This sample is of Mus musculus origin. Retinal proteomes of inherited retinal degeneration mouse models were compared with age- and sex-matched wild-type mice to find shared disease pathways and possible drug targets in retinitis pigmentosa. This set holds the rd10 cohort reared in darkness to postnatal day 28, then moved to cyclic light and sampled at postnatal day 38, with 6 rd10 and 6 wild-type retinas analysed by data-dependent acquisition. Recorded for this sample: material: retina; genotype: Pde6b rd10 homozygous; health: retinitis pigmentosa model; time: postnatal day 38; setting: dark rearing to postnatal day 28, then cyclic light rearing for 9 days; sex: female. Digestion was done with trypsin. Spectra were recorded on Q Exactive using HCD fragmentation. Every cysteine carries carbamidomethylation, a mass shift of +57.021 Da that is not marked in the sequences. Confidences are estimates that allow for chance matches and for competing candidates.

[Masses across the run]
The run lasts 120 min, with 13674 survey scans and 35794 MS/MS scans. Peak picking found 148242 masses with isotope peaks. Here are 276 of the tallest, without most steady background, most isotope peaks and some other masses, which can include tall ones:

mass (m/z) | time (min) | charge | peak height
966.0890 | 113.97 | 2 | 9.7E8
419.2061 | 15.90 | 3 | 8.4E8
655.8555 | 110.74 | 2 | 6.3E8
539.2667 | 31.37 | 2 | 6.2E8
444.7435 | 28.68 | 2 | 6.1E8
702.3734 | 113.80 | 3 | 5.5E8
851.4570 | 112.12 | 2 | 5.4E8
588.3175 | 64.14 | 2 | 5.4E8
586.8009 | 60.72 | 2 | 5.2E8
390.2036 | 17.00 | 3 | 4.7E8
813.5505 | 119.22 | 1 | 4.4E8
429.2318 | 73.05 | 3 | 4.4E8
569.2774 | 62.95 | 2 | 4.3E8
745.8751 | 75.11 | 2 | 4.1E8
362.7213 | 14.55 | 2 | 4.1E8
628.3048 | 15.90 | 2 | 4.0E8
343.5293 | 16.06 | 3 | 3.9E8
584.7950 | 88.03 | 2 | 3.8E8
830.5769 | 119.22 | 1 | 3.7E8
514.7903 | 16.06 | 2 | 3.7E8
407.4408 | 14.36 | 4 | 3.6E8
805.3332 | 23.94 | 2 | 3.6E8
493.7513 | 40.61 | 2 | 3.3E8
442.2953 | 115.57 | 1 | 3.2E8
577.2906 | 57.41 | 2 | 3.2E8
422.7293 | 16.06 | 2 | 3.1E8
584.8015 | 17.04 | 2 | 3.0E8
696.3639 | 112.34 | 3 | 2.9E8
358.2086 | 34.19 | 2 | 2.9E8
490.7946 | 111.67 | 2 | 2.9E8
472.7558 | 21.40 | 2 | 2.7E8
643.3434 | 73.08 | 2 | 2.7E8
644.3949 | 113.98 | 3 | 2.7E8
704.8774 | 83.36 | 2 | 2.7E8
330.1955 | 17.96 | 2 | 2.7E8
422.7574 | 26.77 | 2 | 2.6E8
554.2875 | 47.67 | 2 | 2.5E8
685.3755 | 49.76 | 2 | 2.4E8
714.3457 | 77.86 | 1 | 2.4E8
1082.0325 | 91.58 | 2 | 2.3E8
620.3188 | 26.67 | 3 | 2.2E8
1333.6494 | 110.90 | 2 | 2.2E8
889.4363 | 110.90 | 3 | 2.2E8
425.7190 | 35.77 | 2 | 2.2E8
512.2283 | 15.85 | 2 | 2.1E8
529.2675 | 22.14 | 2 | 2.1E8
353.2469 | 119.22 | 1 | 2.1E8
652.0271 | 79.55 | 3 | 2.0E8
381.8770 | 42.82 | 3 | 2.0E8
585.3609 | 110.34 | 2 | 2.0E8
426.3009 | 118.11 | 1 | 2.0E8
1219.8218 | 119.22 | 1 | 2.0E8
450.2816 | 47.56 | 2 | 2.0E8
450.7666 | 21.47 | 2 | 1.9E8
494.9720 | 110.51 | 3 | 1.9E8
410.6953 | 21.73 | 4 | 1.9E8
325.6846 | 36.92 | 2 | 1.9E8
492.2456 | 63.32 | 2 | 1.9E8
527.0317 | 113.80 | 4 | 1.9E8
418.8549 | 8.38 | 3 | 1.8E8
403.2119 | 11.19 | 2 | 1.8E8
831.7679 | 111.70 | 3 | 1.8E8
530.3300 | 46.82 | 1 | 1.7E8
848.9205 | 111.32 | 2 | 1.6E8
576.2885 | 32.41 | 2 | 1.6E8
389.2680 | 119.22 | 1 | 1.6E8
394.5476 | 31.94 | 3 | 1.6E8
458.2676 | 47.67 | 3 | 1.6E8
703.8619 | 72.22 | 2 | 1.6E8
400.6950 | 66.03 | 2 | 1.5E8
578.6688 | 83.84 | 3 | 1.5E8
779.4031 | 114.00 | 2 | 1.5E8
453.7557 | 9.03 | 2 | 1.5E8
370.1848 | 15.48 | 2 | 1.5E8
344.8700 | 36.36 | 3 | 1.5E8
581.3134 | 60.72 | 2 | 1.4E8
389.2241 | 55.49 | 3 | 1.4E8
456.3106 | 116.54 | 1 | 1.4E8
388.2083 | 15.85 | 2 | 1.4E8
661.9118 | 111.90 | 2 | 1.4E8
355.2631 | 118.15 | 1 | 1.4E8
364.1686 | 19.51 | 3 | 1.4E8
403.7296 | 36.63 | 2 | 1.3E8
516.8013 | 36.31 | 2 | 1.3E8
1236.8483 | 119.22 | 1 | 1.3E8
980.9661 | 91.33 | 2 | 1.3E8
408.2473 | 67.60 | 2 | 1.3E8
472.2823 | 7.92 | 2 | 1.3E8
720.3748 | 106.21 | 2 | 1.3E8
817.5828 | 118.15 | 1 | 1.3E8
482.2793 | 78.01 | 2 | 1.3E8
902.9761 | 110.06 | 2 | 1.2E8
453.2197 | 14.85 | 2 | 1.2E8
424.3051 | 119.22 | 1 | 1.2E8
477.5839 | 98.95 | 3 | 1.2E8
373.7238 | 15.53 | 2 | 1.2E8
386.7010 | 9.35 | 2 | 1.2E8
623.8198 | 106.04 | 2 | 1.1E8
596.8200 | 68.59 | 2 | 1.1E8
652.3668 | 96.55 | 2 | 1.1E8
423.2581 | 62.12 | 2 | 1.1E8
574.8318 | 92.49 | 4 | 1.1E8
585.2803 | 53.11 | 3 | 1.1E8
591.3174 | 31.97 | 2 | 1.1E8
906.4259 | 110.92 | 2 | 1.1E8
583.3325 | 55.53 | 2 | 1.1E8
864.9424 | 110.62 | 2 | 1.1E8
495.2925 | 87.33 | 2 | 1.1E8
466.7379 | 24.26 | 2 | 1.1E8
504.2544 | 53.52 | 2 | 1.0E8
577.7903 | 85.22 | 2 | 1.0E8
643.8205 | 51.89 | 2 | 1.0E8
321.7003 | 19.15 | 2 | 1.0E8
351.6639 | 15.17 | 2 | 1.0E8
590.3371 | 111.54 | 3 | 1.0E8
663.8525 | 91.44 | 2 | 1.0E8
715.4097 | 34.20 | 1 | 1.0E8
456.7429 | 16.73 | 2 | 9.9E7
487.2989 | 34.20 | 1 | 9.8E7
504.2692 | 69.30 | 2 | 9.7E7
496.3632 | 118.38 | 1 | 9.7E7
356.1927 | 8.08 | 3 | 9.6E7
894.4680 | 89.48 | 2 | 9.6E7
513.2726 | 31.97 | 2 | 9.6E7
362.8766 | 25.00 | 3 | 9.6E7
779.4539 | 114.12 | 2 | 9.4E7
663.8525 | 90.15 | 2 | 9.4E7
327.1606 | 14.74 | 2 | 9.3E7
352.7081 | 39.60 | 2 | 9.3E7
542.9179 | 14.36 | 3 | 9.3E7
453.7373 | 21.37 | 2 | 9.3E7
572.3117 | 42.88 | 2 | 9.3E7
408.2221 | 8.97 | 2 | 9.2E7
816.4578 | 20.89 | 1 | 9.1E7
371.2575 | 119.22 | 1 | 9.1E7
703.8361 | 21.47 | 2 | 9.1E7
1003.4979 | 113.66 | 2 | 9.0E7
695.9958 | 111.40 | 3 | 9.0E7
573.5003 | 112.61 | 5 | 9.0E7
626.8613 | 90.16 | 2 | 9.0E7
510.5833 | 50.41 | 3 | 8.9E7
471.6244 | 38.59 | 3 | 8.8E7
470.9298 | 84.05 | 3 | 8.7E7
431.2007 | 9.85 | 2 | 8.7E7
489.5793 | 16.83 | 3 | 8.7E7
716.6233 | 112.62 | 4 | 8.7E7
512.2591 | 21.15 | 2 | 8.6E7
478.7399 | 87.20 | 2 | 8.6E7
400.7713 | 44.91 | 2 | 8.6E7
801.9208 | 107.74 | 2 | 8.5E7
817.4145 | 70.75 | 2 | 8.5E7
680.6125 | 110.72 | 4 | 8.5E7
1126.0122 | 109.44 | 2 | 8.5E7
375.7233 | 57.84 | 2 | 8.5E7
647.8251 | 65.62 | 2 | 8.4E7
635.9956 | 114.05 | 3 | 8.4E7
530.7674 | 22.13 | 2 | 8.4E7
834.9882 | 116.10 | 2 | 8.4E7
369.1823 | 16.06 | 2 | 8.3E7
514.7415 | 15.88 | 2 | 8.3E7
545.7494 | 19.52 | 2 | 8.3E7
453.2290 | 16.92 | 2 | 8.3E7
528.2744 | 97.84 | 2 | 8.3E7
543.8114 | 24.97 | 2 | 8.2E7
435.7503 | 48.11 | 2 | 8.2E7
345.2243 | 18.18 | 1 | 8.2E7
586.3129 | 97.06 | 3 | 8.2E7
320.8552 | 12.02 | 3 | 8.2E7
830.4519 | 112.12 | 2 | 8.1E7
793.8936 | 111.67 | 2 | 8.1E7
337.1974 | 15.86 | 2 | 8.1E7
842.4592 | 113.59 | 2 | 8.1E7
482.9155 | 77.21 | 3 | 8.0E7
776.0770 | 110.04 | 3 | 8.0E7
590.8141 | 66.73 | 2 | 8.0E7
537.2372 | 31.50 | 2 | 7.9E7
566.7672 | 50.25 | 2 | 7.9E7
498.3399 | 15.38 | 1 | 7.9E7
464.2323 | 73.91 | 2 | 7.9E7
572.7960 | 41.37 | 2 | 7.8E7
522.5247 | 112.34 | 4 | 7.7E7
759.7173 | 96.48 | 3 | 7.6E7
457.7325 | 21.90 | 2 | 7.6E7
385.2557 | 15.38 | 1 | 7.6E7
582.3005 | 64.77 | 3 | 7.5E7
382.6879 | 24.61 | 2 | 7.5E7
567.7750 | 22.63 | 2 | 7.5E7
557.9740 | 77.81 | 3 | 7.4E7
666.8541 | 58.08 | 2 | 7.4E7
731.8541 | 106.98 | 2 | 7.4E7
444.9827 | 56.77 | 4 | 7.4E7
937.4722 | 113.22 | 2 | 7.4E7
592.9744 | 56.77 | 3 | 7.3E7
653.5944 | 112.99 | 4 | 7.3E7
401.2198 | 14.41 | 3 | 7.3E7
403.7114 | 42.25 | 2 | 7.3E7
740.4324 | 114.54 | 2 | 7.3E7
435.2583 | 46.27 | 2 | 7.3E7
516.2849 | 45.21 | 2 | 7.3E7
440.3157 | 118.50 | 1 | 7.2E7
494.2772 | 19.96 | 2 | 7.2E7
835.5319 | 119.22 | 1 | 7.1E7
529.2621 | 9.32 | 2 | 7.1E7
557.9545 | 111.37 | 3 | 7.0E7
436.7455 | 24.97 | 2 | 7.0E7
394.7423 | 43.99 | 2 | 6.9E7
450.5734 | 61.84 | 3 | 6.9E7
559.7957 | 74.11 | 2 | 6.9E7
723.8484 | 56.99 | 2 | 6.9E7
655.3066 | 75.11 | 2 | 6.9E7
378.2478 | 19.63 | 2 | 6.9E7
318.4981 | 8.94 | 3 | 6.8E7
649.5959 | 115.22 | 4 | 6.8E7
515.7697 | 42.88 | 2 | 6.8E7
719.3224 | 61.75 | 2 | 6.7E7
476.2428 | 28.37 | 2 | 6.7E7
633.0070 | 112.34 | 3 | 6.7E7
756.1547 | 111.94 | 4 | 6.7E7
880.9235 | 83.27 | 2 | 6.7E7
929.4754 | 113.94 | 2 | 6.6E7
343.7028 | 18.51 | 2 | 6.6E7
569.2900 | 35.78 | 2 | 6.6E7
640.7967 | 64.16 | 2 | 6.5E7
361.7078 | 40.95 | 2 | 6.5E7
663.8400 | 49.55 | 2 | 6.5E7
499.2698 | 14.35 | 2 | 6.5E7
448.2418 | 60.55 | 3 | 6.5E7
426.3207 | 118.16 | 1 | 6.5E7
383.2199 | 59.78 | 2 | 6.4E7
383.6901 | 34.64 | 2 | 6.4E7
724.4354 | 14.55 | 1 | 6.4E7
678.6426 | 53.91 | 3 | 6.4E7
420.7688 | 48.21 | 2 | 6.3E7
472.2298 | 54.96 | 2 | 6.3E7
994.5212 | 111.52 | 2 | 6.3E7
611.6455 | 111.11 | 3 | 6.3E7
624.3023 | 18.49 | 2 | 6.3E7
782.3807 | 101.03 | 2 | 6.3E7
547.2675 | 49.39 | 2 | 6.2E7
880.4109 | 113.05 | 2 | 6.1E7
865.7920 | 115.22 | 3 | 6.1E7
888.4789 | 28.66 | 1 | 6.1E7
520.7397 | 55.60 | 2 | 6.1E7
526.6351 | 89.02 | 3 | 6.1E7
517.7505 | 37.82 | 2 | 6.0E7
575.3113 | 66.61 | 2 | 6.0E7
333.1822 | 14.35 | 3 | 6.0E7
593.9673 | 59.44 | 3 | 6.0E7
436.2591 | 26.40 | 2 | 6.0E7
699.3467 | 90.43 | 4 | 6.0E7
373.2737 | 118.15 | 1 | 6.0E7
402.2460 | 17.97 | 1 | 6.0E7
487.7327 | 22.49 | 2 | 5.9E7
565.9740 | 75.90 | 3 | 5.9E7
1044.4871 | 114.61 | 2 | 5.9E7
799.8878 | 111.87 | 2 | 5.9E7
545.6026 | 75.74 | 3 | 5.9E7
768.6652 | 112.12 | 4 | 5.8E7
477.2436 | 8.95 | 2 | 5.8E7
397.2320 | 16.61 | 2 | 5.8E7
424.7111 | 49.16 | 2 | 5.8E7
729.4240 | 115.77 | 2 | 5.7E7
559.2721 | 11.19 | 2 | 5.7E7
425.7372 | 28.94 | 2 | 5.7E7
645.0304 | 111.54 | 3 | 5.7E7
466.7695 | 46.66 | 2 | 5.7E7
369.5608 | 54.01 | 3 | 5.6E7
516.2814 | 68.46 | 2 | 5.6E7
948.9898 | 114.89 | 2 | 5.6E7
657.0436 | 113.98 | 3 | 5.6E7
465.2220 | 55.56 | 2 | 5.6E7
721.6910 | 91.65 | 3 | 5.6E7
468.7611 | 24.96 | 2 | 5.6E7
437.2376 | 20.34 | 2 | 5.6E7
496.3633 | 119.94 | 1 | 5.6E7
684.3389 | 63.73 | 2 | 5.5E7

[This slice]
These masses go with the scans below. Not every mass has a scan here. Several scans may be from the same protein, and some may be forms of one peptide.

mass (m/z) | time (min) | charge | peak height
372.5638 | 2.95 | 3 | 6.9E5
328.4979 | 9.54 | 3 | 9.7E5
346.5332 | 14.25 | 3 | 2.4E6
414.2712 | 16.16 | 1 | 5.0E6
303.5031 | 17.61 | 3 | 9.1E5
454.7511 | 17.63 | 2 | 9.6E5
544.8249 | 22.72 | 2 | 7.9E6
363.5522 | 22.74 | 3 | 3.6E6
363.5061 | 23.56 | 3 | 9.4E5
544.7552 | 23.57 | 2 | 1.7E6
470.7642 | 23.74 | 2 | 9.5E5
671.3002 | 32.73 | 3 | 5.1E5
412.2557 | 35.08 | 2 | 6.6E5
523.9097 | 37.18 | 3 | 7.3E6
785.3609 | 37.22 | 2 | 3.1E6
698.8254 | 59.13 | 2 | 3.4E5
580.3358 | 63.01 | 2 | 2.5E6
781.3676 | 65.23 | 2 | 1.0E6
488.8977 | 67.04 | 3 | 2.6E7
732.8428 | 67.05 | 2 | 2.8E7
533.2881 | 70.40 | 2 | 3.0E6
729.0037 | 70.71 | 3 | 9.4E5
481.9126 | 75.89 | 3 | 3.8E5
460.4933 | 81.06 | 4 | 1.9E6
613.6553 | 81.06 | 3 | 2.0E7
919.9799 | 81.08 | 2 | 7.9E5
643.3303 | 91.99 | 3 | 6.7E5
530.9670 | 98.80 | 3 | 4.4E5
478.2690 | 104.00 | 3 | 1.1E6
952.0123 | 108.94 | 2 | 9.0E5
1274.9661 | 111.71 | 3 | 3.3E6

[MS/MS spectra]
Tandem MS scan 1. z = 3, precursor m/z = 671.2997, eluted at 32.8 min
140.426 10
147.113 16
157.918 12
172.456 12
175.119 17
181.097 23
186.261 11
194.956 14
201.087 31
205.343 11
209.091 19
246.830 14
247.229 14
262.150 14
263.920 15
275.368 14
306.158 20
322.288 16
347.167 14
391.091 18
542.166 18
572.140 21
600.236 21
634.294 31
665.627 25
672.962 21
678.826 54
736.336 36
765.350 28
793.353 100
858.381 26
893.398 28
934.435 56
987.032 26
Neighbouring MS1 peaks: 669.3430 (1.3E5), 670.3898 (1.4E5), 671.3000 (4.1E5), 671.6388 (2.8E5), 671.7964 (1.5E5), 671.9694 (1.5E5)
Assigned peaks: [(175.119, "y1 +R"), (306.158, "y2 +M"), (634.294, "y5 +AQE"), (678.826, "y12^2"), (736.336, "y13^2 +D"), (793.353, "y15^2 +GG"), (893.398, "y17^2 +AE"), (209.091, "b2-18"), (665.627, "parent-17^3"), (201.087, "internal AE")]
Call: EPAEGGDGSHRLGDAQEMR (0.90)
Protein: Synaptic vesicle membrane protein VAT-1 homolog-like (Vat1l, Q80TB8)

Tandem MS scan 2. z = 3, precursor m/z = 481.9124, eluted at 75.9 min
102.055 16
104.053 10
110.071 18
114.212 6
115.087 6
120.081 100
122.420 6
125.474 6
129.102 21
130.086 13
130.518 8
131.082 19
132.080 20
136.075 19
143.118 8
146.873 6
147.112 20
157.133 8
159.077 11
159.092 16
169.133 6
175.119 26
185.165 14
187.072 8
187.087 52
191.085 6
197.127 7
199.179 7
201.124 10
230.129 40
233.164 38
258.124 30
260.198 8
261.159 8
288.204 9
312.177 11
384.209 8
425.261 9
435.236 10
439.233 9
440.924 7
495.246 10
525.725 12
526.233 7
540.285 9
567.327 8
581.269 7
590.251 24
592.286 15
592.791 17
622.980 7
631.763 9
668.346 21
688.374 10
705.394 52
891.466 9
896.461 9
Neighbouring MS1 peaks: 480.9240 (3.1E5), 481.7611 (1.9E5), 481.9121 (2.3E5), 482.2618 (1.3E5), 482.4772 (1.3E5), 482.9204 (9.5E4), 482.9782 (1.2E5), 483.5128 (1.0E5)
Assigned peaks: [(175.119, "y1 +R"), (288.204, "y2 +L"), (425.261, "y3 +H"), (540.285, "y4 +D"), (668.346, "y5 +Q"), (384.209, "y6^2 +V"), (896.461, "y7 +E"), (592.286, "y10^2 +SAE"), (261.159, "b2 +FL"), (233.164, "a2"), (102.055, "imm(E)"), (110.071, "imm(H)"), (120.081, "imm(F)"), (592.791, "y10^2 13C")]
Call: FLSAEEVQDHLR (0.99)
Protein: Ketimine reductase mu-crystallin (Crym, O54983)

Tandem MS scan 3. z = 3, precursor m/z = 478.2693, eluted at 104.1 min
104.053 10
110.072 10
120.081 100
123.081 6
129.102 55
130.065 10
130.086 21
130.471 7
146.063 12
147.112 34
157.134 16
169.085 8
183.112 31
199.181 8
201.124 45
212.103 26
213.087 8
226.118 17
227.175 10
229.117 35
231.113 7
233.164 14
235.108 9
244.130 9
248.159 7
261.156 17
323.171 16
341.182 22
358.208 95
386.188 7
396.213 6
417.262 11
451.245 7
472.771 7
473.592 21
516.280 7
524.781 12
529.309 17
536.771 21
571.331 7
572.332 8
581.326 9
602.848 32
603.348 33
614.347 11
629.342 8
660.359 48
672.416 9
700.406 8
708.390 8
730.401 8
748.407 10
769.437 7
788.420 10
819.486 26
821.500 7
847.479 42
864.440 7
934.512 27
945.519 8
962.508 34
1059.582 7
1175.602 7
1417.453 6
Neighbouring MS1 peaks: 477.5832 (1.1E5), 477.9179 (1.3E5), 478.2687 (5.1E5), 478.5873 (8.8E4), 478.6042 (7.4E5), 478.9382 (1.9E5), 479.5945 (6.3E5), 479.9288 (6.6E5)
Assigned peaks: [(147.112, "y1 +K"), (261.156, "y2 +N"), (358.208, "y3 +P"), (788.420, "y7"), (472.771, "y8^2 +R"), (529.309, "y9^2 +L"), (602.848, "y10^2 +F"), (660.359, "y11^2 +D"), (229.117, "b2 +LD"), (129.102, "y1-18"), (130.086, "y1-17"), (244.130, "y2-17"), (341.182, "y3-17"), (201.124, "a2"), (212.103, "internal PN"), (235.108, "internal FS"), (417.262, "internal FLR"), (120.081, "imm(F)"), (603.348, "y10^2 13C")]
Call: LDFLRPFSVPNK (0.99)
Protein: Proteasome subunit beta type-7 (Psmb7, P70195)

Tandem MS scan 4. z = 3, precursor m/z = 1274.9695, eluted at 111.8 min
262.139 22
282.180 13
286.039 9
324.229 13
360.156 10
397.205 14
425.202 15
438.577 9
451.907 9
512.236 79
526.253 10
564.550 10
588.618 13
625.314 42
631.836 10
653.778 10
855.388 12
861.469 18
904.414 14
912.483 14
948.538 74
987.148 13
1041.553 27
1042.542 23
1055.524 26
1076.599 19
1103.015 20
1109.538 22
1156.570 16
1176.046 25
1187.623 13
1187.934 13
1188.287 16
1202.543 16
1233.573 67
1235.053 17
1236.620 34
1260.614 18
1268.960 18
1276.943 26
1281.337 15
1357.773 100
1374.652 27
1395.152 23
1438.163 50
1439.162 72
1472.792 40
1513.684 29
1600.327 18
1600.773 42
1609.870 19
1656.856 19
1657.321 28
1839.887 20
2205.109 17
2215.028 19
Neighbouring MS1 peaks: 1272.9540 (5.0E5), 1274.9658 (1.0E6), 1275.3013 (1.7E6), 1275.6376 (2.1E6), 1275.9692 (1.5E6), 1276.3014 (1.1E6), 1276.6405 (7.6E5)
Assigned peaks: [(262.139, "y2 +DK"), (425.202, "y3 +Y"), (512.236, "y4 +S"), (625.314, "y5 +I"), (948.538, "y8 +PLL"), (1076.599, "y9 +Q"), (1357.773, "y12 +PAL"), (1472.792, "y13 +D"), (1609.870, "y14 +H"), (1041.553, "y19^2"), (1236.620, "y34^3"), (360.156, "b3 +DFP"), (1202.543, "b11"), (1513.684, "b14 +PVD"), (1176.046, "b22^2"), (1233.573, "b23^2 +D"), (1438.163, "b27^2"), (1268.960, "parent-18^3"), (282.180, "internal PIA"), (324.229, "internal PLL"), (397.205, "internal PIAN[+0.9840]")]
Call: DFPIAN[+0.9840]GDRQSPVDIDTATAQHDPALQPLLISYDK (0.80)
Protein: Carbonic anhydrase 2 (Ca2, P00920), if the peptide is right

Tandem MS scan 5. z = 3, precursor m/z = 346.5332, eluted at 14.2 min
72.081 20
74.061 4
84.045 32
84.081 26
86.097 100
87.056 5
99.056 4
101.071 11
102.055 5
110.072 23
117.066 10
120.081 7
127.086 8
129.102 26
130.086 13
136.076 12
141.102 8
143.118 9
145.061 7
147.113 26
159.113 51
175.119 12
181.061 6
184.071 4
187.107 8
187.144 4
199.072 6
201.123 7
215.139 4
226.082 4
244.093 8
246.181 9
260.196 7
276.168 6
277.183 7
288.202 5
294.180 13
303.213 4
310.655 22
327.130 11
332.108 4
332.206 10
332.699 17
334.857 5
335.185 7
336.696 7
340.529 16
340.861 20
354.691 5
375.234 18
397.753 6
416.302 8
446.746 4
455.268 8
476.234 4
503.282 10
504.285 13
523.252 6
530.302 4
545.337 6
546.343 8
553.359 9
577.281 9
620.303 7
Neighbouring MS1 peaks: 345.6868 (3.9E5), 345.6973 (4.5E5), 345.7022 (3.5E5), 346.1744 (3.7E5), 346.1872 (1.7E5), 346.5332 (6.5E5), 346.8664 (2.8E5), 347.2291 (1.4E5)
Assigned peaks: [(147.113, "y1 +K"), (74.061, "y1^2"), (303.213, "y2 +R"), (416.302, "y3 +L"), (553.359, "y4 +H"), (277.183, "y4^2"), (397.753, "y6^2 +IQ"), (455.268, "y7^2 +D"), (244.093, "b2 +QD"), (129.102, "y1-18"), (130.086, "y1-17"), (332.699, "y5-17^2"), (446.746, "y7-17^2"), (226.082, "b2-18"), (101.071, "a1"), (340.529, "parent-18^3"), (340.861, "parent-17^3"), (84.045, "imm(Q-17)"), (84.081, "imm(K-17)"), (86.097, "imm(L/I)"), (110.072, "imm(H)")]
Call: QDIQHLRK (0.99)
Protein: Sarcolemmal membrane-associated protein (Slmap, Q3URD3)

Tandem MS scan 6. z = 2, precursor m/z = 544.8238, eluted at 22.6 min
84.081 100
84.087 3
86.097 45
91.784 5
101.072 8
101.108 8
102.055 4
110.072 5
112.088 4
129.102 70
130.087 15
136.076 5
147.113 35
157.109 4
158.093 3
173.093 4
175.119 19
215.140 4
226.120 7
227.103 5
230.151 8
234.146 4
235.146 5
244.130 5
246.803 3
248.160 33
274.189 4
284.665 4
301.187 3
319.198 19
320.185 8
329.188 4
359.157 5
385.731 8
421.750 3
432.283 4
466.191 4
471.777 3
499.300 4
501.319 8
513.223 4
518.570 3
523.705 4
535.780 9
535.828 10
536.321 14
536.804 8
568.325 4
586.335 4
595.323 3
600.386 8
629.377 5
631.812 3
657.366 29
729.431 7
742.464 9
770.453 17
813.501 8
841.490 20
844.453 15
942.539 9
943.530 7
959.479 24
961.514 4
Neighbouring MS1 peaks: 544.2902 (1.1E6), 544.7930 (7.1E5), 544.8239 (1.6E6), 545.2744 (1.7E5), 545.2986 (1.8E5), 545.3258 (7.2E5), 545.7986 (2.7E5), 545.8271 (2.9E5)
Assigned peaks: [(147.113, "y1 +K"), (248.160, "y2 +T"), (319.198, "y3 +A"), (432.283, "y4 +I"), (499.300, "b5"), (586.335, "b6 +S"), (657.366, "b7 +A"), (770.453, "b8 +I"), (385.731, "b8^2"), (841.490, "b9 +A"), (942.539, "b10 +T"), (471.777, "b10^2"), (129.102, "y1-18"), (130.087, "y1-17"), (230.151, "y2-18"), (301.187, "y3-18"), (568.325, "b6-18"), (284.665, "b6-18^2"), (320.185, "b7-18^2"), (629.377, "a7"), (742.464, "a8"), (813.501, "a9"), (535.828, "parent-18^2"), (173.093, "internal TA"), (84.081, "imm(K-17)"), (86.097, "imm(L/I)"), (101.108, "imm(K)"), (112.088, "imm(R-17)")]
Call: RTAAVSAIATK (0.99)
Protein: Ketimine reductase mu-crystallin (Crym, O54983)
Likely also present: KDDEVQVVR/2 at m/z 544.29, with y1 175.119, b2 244.130, y2 274.189, b3 359.157, y4 501.319, y5 600.386, y6 729.431, y7 844.453, y8 959.479

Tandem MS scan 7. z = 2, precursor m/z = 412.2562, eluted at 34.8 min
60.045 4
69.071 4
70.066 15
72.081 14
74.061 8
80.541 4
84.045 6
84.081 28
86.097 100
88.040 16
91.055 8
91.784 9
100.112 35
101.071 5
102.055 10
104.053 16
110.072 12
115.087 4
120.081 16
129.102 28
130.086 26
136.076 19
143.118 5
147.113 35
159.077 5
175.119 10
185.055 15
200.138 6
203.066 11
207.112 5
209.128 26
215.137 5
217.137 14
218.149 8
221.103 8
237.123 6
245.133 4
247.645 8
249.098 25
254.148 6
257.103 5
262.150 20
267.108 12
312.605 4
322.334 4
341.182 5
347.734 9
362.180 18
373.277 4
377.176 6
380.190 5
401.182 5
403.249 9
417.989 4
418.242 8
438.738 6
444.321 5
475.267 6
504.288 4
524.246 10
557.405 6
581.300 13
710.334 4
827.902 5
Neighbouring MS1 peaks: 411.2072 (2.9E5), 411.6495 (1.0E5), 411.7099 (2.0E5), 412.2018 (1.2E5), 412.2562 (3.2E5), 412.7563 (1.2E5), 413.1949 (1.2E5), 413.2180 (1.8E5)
Assigned peaks: no ion series assigned
Call: unknown

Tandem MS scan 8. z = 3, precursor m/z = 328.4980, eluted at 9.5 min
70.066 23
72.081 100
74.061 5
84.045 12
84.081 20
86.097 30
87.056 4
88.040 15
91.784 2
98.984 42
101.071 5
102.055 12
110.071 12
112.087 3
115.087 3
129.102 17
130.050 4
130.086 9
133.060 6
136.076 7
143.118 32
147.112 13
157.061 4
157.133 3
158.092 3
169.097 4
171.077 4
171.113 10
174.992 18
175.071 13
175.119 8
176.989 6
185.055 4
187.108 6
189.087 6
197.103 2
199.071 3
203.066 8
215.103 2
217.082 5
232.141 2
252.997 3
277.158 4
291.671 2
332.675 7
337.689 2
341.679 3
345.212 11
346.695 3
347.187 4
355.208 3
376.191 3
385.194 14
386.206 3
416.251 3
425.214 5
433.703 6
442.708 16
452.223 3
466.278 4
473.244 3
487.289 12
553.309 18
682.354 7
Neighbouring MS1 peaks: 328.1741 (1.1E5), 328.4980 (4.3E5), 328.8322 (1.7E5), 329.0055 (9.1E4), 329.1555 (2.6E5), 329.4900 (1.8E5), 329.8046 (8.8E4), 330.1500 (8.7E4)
Assigned peaks: [(147.112, "y1 +K"), (74.061, "y1^2"), (466.278, "y3 +YR"), (553.309, "y4 +S"), (277.158, "y4^2"), (682.354, "y5 +E"), (341.679, "y5^2"), (385.194, "y6^2 +S"), (442.708, "y7^2 +D"), (215.103, "b2 +VD"), (129.102, "y1-18"), (130.086, "y1-17"), (332.675, "y5-18^2"), (376.191, "y6-18^2"), (433.703, "y7-18^2"), (187.108, "a2"), (72.081, "imm(V)"), (84.045, "imm(E-18)"), (84.081, "imm(K-17)"), (88.040, "imm(D)"), (102.055, "imm(E)"), (112.087, "imm(R-17)"), (136.076, "imm(Y)")]
Call: VDSESYRK (0.99)
Protein: Enolase-phosphatase E1 (Enoph1, Q8BGB7)

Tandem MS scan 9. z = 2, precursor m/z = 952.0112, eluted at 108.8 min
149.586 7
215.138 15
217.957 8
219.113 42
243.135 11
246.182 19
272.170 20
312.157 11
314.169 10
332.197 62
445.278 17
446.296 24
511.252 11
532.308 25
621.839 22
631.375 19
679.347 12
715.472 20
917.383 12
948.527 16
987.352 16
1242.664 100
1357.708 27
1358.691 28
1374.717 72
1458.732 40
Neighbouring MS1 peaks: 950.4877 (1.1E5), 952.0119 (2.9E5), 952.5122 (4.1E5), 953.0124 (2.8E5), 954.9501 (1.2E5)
Assigned peaks: [(246.182, "y2 +VK"), (446.296, "y4 +TV"), (715.472, "y7 +GLV"), (1242.664, "y12"), (621.839, "y12^2"), (1357.708, "y13 +D"), (679.347, "y13^2"), (1458.732, "y14 +T"), (219.113, "b2 +FA"), (332.197, "b3 +I"), (445.278, "b4 +L"), (215.138, "internal LT")]
Call: FAILTDPNSNDGLVTVVK (0.90)
Protein: Cadherin-2 (Cdh2, P15116)

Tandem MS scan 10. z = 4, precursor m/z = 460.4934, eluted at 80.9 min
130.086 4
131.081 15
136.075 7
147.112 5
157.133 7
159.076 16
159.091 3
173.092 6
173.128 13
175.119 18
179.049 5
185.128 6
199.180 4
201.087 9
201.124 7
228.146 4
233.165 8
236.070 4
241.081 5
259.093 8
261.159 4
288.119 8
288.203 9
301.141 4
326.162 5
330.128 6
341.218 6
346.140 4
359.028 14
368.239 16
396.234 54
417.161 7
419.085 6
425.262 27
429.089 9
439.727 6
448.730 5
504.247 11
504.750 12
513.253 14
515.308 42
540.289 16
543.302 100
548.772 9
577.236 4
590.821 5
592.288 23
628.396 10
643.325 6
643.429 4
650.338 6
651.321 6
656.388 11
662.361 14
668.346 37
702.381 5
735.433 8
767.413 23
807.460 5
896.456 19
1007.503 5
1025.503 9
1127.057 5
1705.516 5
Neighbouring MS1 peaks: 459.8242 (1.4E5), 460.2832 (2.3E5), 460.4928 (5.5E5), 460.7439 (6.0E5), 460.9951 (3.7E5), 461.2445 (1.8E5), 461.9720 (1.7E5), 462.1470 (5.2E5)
Relative to scan 2, the neutral mass is about 395.23 Da heavier. Shared peaks include scan 2's y1, y2, y3, y4, y5, y7 and y10^2. Moved by the same mass: that scan's b2 to 656.388 (b6 here).
Assigned peaks: [(175.119, "y1 +R"), (288.203, "y2 +L"), (425.262, "y3 +H"), (540.289, "y4 +D"), (668.346, "y5 +Q"), (767.413, "y6 +V"), (896.456, "y7 +E"), (448.730, "y7^2"), (1025.503, "y8 +E"), (513.253, "y8^2"), (548.772, "y9^2 +A"), (592.288, "y10^2 +S"), (228.146, "b2 +RA"), (396.234, "b4 +PA"), (543.302, "b5 +F"), (656.388, "b6 +L"), (650.338, "b12^2"), (651.321, "y5-17"), (326.162, "y5-17^2"), (439.727, "y7-18^2"), (504.247, "y8-18^2"), (368.239, "a4"), (515.308, "a5"), (628.396, "a6"), (131.081, "internal SA-28"), (159.076, "internal SA"), (173.092, "internal AE-28"), (173.128, "internal LS-28"), (201.087, "internal AE"), (201.124, "internal LS"), (233.165, "internal FL-28"), (241.081, "internal EE-18"), (259.093, "internal EE"), (261.159, "internal FL"), (288.119, "internal SAE"), (330.128, "internal AEE"), (417.161, "internal SAEE"), (504.750, "y8-18^2 13C")]
Call: RAPAFLSAEEVQDHLR (0.99)
Protein: Ketimine reductase mu-crystallin (Crym, O54983)

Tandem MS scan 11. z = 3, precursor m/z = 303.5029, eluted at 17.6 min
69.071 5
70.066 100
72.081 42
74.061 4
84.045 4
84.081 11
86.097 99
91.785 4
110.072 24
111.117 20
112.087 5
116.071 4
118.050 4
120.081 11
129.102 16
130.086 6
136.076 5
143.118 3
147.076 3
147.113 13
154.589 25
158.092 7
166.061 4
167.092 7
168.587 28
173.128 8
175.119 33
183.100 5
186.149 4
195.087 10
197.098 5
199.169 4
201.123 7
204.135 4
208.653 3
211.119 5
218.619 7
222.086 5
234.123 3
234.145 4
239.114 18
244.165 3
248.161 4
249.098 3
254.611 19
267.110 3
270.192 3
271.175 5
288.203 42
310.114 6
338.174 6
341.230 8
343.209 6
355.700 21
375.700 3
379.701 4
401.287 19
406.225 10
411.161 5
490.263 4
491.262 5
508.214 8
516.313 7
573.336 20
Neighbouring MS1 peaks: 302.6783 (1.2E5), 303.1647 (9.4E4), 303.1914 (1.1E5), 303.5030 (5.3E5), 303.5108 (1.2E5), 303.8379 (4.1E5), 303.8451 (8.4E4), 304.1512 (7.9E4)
Assigned peaks: [(175.119, "y1 +R"), (288.203, "y2 +I"), (401.287, "y3 +I"), (516.313, "y4 +D"), (573.336, "y5 +G"), (355.700, "y6^2 +H"), (406.225, "y7^2 +T"), (168.587, "b3^2 +PTH"), (197.098, "b4^2 +G"), (508.214, "b5 +D"), (254.611, "b5^2"), (158.092, "y1-17"), (270.192, "y2-18"), (271.175, "y2-17"), (167.092, "internal HG-28"), (195.087, "internal HG"), (211.119, "internal TH-28"), (239.114, "internal TH"), (310.114, "internal HGD"), (411.161, "internal THGD"), (70.066, "imm(P)"), (74.061, "imm(T)"), (86.097, "imm(L/I)"), (110.072, "imm(H)"), (112.087, "imm(R-17)")]
Call: PTHGDIIR (0.90)
Protein: Ornithine aminotransferase, mitochondrial (Oat, P29758)

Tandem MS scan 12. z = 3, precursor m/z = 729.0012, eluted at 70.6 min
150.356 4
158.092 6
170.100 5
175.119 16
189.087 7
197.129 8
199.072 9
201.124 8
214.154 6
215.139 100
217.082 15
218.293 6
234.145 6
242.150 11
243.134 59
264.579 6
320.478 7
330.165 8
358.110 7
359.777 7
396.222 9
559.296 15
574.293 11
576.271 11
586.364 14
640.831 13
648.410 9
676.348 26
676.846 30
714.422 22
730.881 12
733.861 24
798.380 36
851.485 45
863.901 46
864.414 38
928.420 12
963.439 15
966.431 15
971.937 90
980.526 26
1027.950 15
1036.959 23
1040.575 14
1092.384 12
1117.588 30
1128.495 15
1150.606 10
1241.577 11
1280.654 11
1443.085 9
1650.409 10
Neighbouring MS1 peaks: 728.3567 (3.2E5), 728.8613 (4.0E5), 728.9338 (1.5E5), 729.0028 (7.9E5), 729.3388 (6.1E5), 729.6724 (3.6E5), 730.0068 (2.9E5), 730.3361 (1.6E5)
Assigned peaks: [(175.119, "y1 +R"), (586.364, "y5"), (714.422, "y6 +Q"), (851.485, "y7 +H"), (980.526, "y8 +E"), (1117.588, "y9 +H"), (559.296, "y9^2"), (1280.654, "y10 +Y"), (640.831, "y10^2"), (676.348, "y11^2 +A"), (733.861, "y12^2 +D"), (798.380, "y13^2 +E"), (863.901, "y14^2 +M"), (928.420, "y15^2 +E"), (971.937, "y16^2 +S"), (243.134, "b2 +LE"), (330.165, "b3 +S"), (158.092, "y1-17"), (1027.950, "y17-17^2"), (215.139, "a2"), (189.087, "internal ES-28"), (199.072, "internal ES-18"), (217.082, "internal ES"), (676.846, "y11^2 13C")]
Call: LESEMEDAYHEHQANLLR (0.99)
Protein: Splicing factor, proline- and glutamine-rich (Sfpq, Q8VIJ6)

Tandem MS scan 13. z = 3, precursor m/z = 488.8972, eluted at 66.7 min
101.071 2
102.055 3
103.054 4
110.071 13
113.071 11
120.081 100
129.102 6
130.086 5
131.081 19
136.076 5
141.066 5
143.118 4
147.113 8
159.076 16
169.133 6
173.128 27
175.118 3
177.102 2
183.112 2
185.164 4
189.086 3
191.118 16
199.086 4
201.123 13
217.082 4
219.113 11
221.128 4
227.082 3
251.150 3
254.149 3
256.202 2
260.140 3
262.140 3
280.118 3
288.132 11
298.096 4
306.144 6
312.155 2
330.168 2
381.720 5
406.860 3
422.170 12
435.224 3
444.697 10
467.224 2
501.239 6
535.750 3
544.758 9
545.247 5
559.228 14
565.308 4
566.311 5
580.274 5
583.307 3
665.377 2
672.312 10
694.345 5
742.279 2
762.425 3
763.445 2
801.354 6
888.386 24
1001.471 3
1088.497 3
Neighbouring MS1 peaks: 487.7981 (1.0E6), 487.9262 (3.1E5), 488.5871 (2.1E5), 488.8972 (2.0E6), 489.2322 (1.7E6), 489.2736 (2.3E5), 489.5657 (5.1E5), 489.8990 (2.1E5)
Assigned peaks: [(147.113, "y1 +K"), (262.140, "y2 +D"), (422.170, "y3 +C"), (559.228, "y4 +H"), (280.118, "y4^2"), (672.312, "y5 +L"), (801.354, "y6 +E"), (888.386, "y7 +S"), (444.697, "y7^2"), (1001.471, "y8 +L"), (501.239, "y8^2"), (1088.497, "y9 +S"), (544.758, "y9^2"), (580.274, "y10^2 +A"), (159.076, "b2 +GT"), (306.144, "b3 +F"), (129.102, "y1-18"), (130.086, "y1-17"), (535.750, "y9-18^2"), (141.066, "b2-18"), (288.132, "b3-18"), (131.081, "a2"), (173.128, "internal SL-28"), (183.112, "internal SL-18"), (189.086, "internal SE-28"), (191.118, "internal FA-28"), (201.123, "internal SL"), (217.082, "internal SE"), (219.113, "internal FA"), (251.150, "internal LH"), (298.096, "internal HC"), (312.155, "internal LSE-18"), (330.168, "internal LSE"), (467.224, "internal SELH"), (102.055, "imm(E)"), (110.071, "imm(H)"), (120.081, "imm(F)")]
Call: GTFASLSELHCDK (0.99)
Protein: Hemoglobin subunit beta-1 (Hbb-b1, P02088) (or a close relative)

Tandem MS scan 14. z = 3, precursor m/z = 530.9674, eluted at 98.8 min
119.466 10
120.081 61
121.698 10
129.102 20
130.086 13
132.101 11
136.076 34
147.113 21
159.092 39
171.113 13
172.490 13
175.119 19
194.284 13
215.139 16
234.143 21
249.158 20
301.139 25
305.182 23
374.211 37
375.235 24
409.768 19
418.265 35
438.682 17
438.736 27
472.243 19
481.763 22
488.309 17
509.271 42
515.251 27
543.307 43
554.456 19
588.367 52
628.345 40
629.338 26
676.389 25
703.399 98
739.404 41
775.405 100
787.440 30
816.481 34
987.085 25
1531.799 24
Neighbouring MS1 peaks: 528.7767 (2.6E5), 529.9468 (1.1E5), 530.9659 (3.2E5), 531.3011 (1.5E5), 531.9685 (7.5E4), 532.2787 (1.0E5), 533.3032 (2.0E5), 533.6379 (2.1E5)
Assigned peaks: [(147.113, "y1 +K"), (234.143, "y2 +S"), (305.182, "y3 +A"), (418.265, "y4 +L"), (588.367, "y6 +GI"), (703.399, "y7 +D"), (816.481, "y8 +I"), (739.404, "y13^2"), (215.139, "b2 +IT"), (628.345, "b5 +RQE"), (775.405, "b6 +F"), (129.102, "y1-18"), (130.086, "y1-17"), (171.113, "internal GI"), (120.081, "imm(F)")]
Call: ITRQEFIDGILASK (0.99)
Protein: Microtubule-actin cross-linking factor 1, isoforms 1/2/3/4 (Macf1, Q9QXZ0)

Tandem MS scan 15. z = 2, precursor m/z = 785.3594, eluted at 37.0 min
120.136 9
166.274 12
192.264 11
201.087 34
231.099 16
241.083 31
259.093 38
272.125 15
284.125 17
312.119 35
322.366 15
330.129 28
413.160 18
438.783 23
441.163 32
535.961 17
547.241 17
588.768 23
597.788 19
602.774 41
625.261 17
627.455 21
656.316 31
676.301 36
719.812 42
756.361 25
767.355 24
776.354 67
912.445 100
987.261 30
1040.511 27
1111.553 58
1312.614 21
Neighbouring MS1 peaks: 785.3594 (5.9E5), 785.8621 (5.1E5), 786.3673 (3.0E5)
Assigned peaks: [(756.361, "y6"), (912.445, "y8 +GV"), (1040.511, "y9 +Q"), (1111.553, "y10 +A"), (656.316, "y12^2 +AE"), (259.093, "b2 +EE"), (330.129, "b3 +A"), (676.301, "b12^2"), (719.812, "b13^2 +S"), (241.083, "b2-18"), (312.119, "b3-18"), (441.163, "b4-18"), (602.774, "b11-18^2"), (231.099, "a2"), (776.354, "parent-18^2"), (201.087, "internal EA"), (272.125, "internal AEA")]
Call: EEAEAQGVRDHESL (0.99)
Protein: Hepatoma-derived growth factor (Hdgf, P51859)

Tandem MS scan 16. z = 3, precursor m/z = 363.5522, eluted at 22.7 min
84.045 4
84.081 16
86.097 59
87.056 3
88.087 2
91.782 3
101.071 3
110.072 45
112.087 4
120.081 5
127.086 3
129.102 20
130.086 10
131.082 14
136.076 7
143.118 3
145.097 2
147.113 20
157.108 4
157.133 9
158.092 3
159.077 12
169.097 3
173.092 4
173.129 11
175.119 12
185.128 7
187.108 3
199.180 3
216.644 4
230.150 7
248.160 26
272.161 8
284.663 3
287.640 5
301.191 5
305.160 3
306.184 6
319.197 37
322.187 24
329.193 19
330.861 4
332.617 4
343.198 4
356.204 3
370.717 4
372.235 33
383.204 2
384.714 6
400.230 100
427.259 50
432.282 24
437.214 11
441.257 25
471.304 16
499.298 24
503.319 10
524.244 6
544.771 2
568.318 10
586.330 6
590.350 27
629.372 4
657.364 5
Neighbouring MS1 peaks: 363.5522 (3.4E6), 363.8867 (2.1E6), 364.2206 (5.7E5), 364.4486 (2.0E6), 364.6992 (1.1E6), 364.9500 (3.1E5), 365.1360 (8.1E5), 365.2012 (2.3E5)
The same neutral mass as scan 6, at another charge and at about the same time. The peaks in common include that scan's b5, b6, b7, y1, y2, y3 and y4.
Assigned peaks: [(147.113, "y1 +K"), (248.160, "y2 +T"), (319.197, "y3 +A"), (432.282, "y4 +I"), (216.644, "y4^2"), (503.319, "y5 +A"), (590.350, "y6 +S"), (329.193, "b3 +RTA"), (400.230, "b4 +A"), (499.298, "b5 +V"), (586.330, "b6 +S"), (657.364, "b7 +A"), (129.102, "y1-18"), (130.086, "y1-17"), (230.150, "y2-18"), (383.204, "b4-17"), (568.318, "b6-18"), (284.663, "b6-18^2"), (372.235, "a4"), (471.304, "a5"), (629.372, "a7"), (131.082, "internal SA-28"), (145.097, "internal TA-28"), (157.133, "internal AI-28"), (159.077, "internal SA"), (169.097, "internal VS-18"), (173.092, "internal TA"), (185.128, "internal AI"), (187.108, "internal VS"), (272.161, "internal SAI"), (343.198, "internal TAAV"), (84.081, "imm(K-17)"), (86.097, "imm(L/I)"), (112.087, "imm(R-17)")]
Call: RTAAVSAIATK (0.99)
Protein: Ketimine reductase mu-crystallin (Crym, O54983)

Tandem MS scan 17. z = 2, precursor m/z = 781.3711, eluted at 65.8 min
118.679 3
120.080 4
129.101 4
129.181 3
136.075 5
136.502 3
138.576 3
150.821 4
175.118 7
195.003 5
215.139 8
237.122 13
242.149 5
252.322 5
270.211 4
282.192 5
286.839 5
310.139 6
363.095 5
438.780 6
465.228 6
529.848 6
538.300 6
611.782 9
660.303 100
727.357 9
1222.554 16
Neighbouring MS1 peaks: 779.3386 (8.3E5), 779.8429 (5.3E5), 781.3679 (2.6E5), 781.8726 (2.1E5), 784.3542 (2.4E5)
Assigned peaks: no ion series assigned
Call: no peptide assigned

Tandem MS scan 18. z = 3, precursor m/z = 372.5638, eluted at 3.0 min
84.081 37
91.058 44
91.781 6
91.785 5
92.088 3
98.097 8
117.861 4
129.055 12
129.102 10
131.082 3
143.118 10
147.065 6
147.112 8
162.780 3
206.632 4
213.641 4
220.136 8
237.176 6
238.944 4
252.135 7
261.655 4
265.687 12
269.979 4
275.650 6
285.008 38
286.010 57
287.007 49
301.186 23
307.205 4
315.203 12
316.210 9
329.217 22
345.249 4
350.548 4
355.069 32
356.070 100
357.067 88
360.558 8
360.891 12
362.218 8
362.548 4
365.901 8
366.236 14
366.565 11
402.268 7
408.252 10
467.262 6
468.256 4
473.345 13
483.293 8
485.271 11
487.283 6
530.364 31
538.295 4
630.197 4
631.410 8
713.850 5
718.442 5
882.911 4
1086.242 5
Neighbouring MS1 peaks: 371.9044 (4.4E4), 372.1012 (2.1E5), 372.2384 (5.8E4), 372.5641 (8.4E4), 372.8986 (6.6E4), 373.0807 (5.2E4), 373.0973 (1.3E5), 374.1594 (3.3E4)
Assigned peaks: no ion series assigned
Call: no reliable match

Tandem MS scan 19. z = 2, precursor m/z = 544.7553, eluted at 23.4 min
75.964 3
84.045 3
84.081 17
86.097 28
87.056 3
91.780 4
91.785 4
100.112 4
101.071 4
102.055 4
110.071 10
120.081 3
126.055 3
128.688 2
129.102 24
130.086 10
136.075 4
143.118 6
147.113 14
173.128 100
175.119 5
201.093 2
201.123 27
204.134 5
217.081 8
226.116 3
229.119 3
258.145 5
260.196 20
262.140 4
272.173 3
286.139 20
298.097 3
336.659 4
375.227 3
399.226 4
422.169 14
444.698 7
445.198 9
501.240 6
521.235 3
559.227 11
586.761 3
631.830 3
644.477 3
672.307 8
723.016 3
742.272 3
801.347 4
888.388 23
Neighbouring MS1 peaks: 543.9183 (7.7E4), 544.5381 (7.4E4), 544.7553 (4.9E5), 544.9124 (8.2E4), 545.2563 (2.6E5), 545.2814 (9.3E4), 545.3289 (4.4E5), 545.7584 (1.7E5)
Against scan 13, this peptide measures about 376.17 Da lighter. The peaks in common include scan 13's y2, y3, y4, y5, y6, y7, y7^2 and y8^2.
Assigned peaks: [(147.113, "y1 +K"), (262.140, "y2 +D"), (422.169, "y3 +C"), (559.227, "y4 +H"), (672.307, "y5 +L"), (336.659, "y5^2"), (801.347, "y6 +E"), (888.388, "y7 +S"), (444.698, "y7^2"), (501.240, "y8^2 +L"), (201.123, "b2 +SL"), (129.102, "y1-18"), (130.086, "y1-17"), (173.128, "a2"), (217.081, "internal SE"), (298.097, "internal HC"), (84.045, "imm(E-18)"), (84.081, "imm(K-17)"), (86.097, "imm(L/I)"), (102.055, "imm(E)"), (110.071, "imm(H)")]
Call: SLSELHCDK (0.99)
Protein: Hemoglobin subunit beta-1 (Hbb-b1, P02088) (or a close relative)

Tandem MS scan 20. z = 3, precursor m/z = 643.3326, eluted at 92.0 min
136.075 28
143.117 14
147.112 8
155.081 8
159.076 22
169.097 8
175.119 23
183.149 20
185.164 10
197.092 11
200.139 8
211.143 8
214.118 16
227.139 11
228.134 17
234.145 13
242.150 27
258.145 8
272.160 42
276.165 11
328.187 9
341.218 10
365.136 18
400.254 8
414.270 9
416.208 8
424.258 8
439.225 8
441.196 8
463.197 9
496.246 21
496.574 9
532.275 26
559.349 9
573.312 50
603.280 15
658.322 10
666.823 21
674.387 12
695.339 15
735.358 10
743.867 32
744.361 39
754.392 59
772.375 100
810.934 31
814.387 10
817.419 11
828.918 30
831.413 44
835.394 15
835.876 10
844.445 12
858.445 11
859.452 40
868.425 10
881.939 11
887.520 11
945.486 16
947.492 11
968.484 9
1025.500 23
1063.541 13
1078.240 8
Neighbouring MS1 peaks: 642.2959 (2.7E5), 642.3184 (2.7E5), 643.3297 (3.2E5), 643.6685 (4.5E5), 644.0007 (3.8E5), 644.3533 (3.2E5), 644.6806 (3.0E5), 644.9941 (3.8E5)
Assigned peaks: [(175.119, "y1 +R"), (1063.541, "y9"), (532.275, "y9^2"), (666.823, "y12^2 +PGD"), (695.339, "y13^2 +G"), (743.867, "y14^2 +P"), (772.375, "y15^2 +G"), (828.918, "y16^2 +L"), (159.076, "b2 +TG"), (272.160, "b3 +L"), (658.322, "y12-17^2"), (735.358, "y14-17^2"), (424.258, "b5-18"), (868.425, "b18-18^2"), (341.218, "internal GLLG")]
Call: TGLLGPGPGDGCFTLPGRR (0.90)
Protein: Splicing regulator ARVCF (Arvcf, P98203)

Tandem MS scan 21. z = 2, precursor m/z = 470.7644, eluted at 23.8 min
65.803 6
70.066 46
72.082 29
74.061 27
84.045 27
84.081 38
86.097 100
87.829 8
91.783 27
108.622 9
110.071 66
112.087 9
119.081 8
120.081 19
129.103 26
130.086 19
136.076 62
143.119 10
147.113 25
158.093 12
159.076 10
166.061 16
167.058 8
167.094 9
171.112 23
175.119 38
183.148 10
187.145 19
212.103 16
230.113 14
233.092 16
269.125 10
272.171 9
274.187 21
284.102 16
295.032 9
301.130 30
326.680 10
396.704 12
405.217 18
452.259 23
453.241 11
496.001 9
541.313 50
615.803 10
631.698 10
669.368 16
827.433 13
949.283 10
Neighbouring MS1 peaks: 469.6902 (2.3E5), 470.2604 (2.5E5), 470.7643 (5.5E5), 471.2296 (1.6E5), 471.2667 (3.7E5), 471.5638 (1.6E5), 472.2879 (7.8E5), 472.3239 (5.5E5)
Assigned peaks: [(175.119, "y1 +R"), (272.171, "y2 +P"), (541.313, "y5 +APT"), (827.433, "y8 +GTQ"), (171.112, "b2 +LG"), (669.368, "b7"), (158.093, "y1-17"), (452.259, "y4-18"), (326.680, "y6-17^2"), (405.217, "y8-18^2"), (453.241, "b5-18"), (143.119, "a2"), (70.066, "imm(P)"), (74.061, "imm(T)"), (84.045, "imm(Q-17)"), (86.097, "imm(L/I)"), (112.087, "imm(R-17)")]
Call: LGTQAPTPR (0.98)
Protein: Myeloblastin (Prtn3, Q61096)

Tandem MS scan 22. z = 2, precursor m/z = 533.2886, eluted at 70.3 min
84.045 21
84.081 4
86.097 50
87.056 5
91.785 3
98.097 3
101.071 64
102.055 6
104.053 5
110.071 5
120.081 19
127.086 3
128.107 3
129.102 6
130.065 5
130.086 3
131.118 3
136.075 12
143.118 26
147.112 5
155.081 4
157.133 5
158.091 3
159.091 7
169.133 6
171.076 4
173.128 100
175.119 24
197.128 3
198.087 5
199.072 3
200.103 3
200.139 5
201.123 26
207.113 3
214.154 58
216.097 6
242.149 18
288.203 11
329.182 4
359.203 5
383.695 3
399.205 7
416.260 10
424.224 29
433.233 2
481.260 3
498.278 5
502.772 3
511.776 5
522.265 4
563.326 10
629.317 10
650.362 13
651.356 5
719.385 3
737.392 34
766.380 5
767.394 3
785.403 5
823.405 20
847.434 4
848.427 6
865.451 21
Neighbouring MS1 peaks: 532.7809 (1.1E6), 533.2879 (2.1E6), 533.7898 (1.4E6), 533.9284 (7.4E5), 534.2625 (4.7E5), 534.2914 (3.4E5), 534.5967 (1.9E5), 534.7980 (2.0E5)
Assigned peaks: [(175.119, "y1 +R"), (288.203, "y2 +L"), (416.260, "y3 +Q"), (563.326, "y4 +F"), (650.362, "y5 +S"), (737.392, "y6 +S"), (865.451, "y7 +Q"), (433.233, "y7^2"), (201.123, "b2 +SL"), (329.182, "b3 +Q"), (158.091, "y1-17"), (719.385, "y6-18"), (847.434, "y7-18"), (848.427, "y7-17"), (424.224, "y7-18^2"), (481.260, "y8-17^2"), (173.128, "a2"), (198.087, "internal QS-18"), (214.154, "internal LQ-28"), (216.097, "internal QS"), (242.149, "internal LQ"), (84.045, "imm(Q-17)"), (86.097, "imm(L/I)"), (101.071, "imm(Q)"), (120.081, "imm(F)")]
Call: SLQSSFQLR (0.99)
Protein: Sarcolemmal membrane-associated protein (Slmap, Q3URD3)

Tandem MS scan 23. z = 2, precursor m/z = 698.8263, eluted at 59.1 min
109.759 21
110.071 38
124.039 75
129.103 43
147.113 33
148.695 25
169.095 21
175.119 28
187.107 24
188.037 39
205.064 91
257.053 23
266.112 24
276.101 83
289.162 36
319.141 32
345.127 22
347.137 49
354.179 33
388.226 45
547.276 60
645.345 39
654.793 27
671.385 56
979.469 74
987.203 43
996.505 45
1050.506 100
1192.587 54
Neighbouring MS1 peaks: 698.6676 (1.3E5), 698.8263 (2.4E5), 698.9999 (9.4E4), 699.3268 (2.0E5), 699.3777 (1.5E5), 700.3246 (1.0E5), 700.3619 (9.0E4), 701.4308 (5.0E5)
Assigned peaks: [(175.119, "y1 +R"), (289.162, "y2 +N"), (388.226, "y3 +V"), (645.345, "y5 +AW"), (979.469, "y8 +GNY"), (1050.506, "y9 +A"), (1192.587, "y11 +AA"), (205.064, "b2 +GM[+15.9949]"), (276.101, "b3 +A"), (347.137, "b4 +A"), (319.141, "a4")]
Call: GM[+15.9949]AAAGNYAWVNR (0.99)
Protein: RNA-splicing ligase RtcB homolog (Rtcb, Q99LF4)

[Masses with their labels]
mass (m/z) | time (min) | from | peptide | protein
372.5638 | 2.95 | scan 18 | unknown | -
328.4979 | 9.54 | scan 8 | VDSESYRK | Enoph1
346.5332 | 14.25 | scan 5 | QDIQHLRK | Slmap
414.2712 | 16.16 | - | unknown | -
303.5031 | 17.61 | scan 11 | PTHGDIIR | Oat
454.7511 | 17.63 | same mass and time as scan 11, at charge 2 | PTHGDIIR | Oat
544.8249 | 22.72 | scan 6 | RTAAVSAIATK | Crym
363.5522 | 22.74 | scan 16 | RTAAVSAIATK | Crym
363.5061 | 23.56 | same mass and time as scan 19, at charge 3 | SLSELHCDK | Hbb-b1 (or a close relative)
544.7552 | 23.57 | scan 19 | SLSELHCDK | Hbb-b1 (or a close relative)
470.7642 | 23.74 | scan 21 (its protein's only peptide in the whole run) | LGTQAPTPR | Prtn3 (rests on one peptide)
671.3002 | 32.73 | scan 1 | EPAEGGDGSHRLGDAQEMR | Vat1l
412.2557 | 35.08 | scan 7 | unknown | -
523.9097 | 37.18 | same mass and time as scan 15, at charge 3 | EEAEAQGVRDHESL | Hdgf
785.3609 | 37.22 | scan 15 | EEAEAQGVRDHESL | Hdgf
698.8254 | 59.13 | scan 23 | GM[+15.9949]AAAGNYAWVNR | Rtcb
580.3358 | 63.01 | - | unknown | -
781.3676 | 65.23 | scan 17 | unknown | -
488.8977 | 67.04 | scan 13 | GTFASLSELHCDK | Hbb-b1 (or a close relative)
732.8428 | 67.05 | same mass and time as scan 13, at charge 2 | GTFASLSELHCDK | Hbb-b1 (or a close relative)
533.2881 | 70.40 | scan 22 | SLQSSFQLR | Slmap
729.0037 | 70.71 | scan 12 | LESEMEDAYHEHQANLLR | Sfpq
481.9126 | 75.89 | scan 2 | FLSAEEVQDHLR | Crym
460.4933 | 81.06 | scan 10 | RAPAFLSAEEVQDHLR | Crym
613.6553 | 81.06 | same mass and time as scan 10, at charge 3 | RAPAFLSAEEVQDHLR | Crym
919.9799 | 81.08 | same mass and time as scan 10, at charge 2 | RAPAFLSAEEVQDHLR | Crym
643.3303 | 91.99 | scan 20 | TGLLGPGPGDGCFTLPGRR | Arvcf
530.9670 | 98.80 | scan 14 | ITRQEFIDGILASK | Macf1
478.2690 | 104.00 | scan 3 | LDFLRPFSVPNK | Psmb7
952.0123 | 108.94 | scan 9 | FAILTDPNSNDGLVTVVK | Cdh2
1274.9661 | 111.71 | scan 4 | DFPIAN[+0.9840]GDRQSPVDIDTATAQHDPALQPLLISYDK (uncertain) | Ca2, if the peptide is right

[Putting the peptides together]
- Scans 2, 6, 10 and 16: 3 peptides of Ketimine reductase mu-crystallin (Crym, O54983). These scans cover residues 3-18 and 118-128 of its 313 residues.
- Scans 5 and 22: 2 peptides of Sarcolemmal membrane-associated protein (Slmap, Q3URD3). These scans cover residues 514-521 and 649-657 of its 845 residues.
- Scans 13 and 19: 2 peptides of Hemoglobin subunit beta-1 (Hbb-b1, P02088). These scans cover residues 84-96 of its 147 residues. Each could also come from a close relative.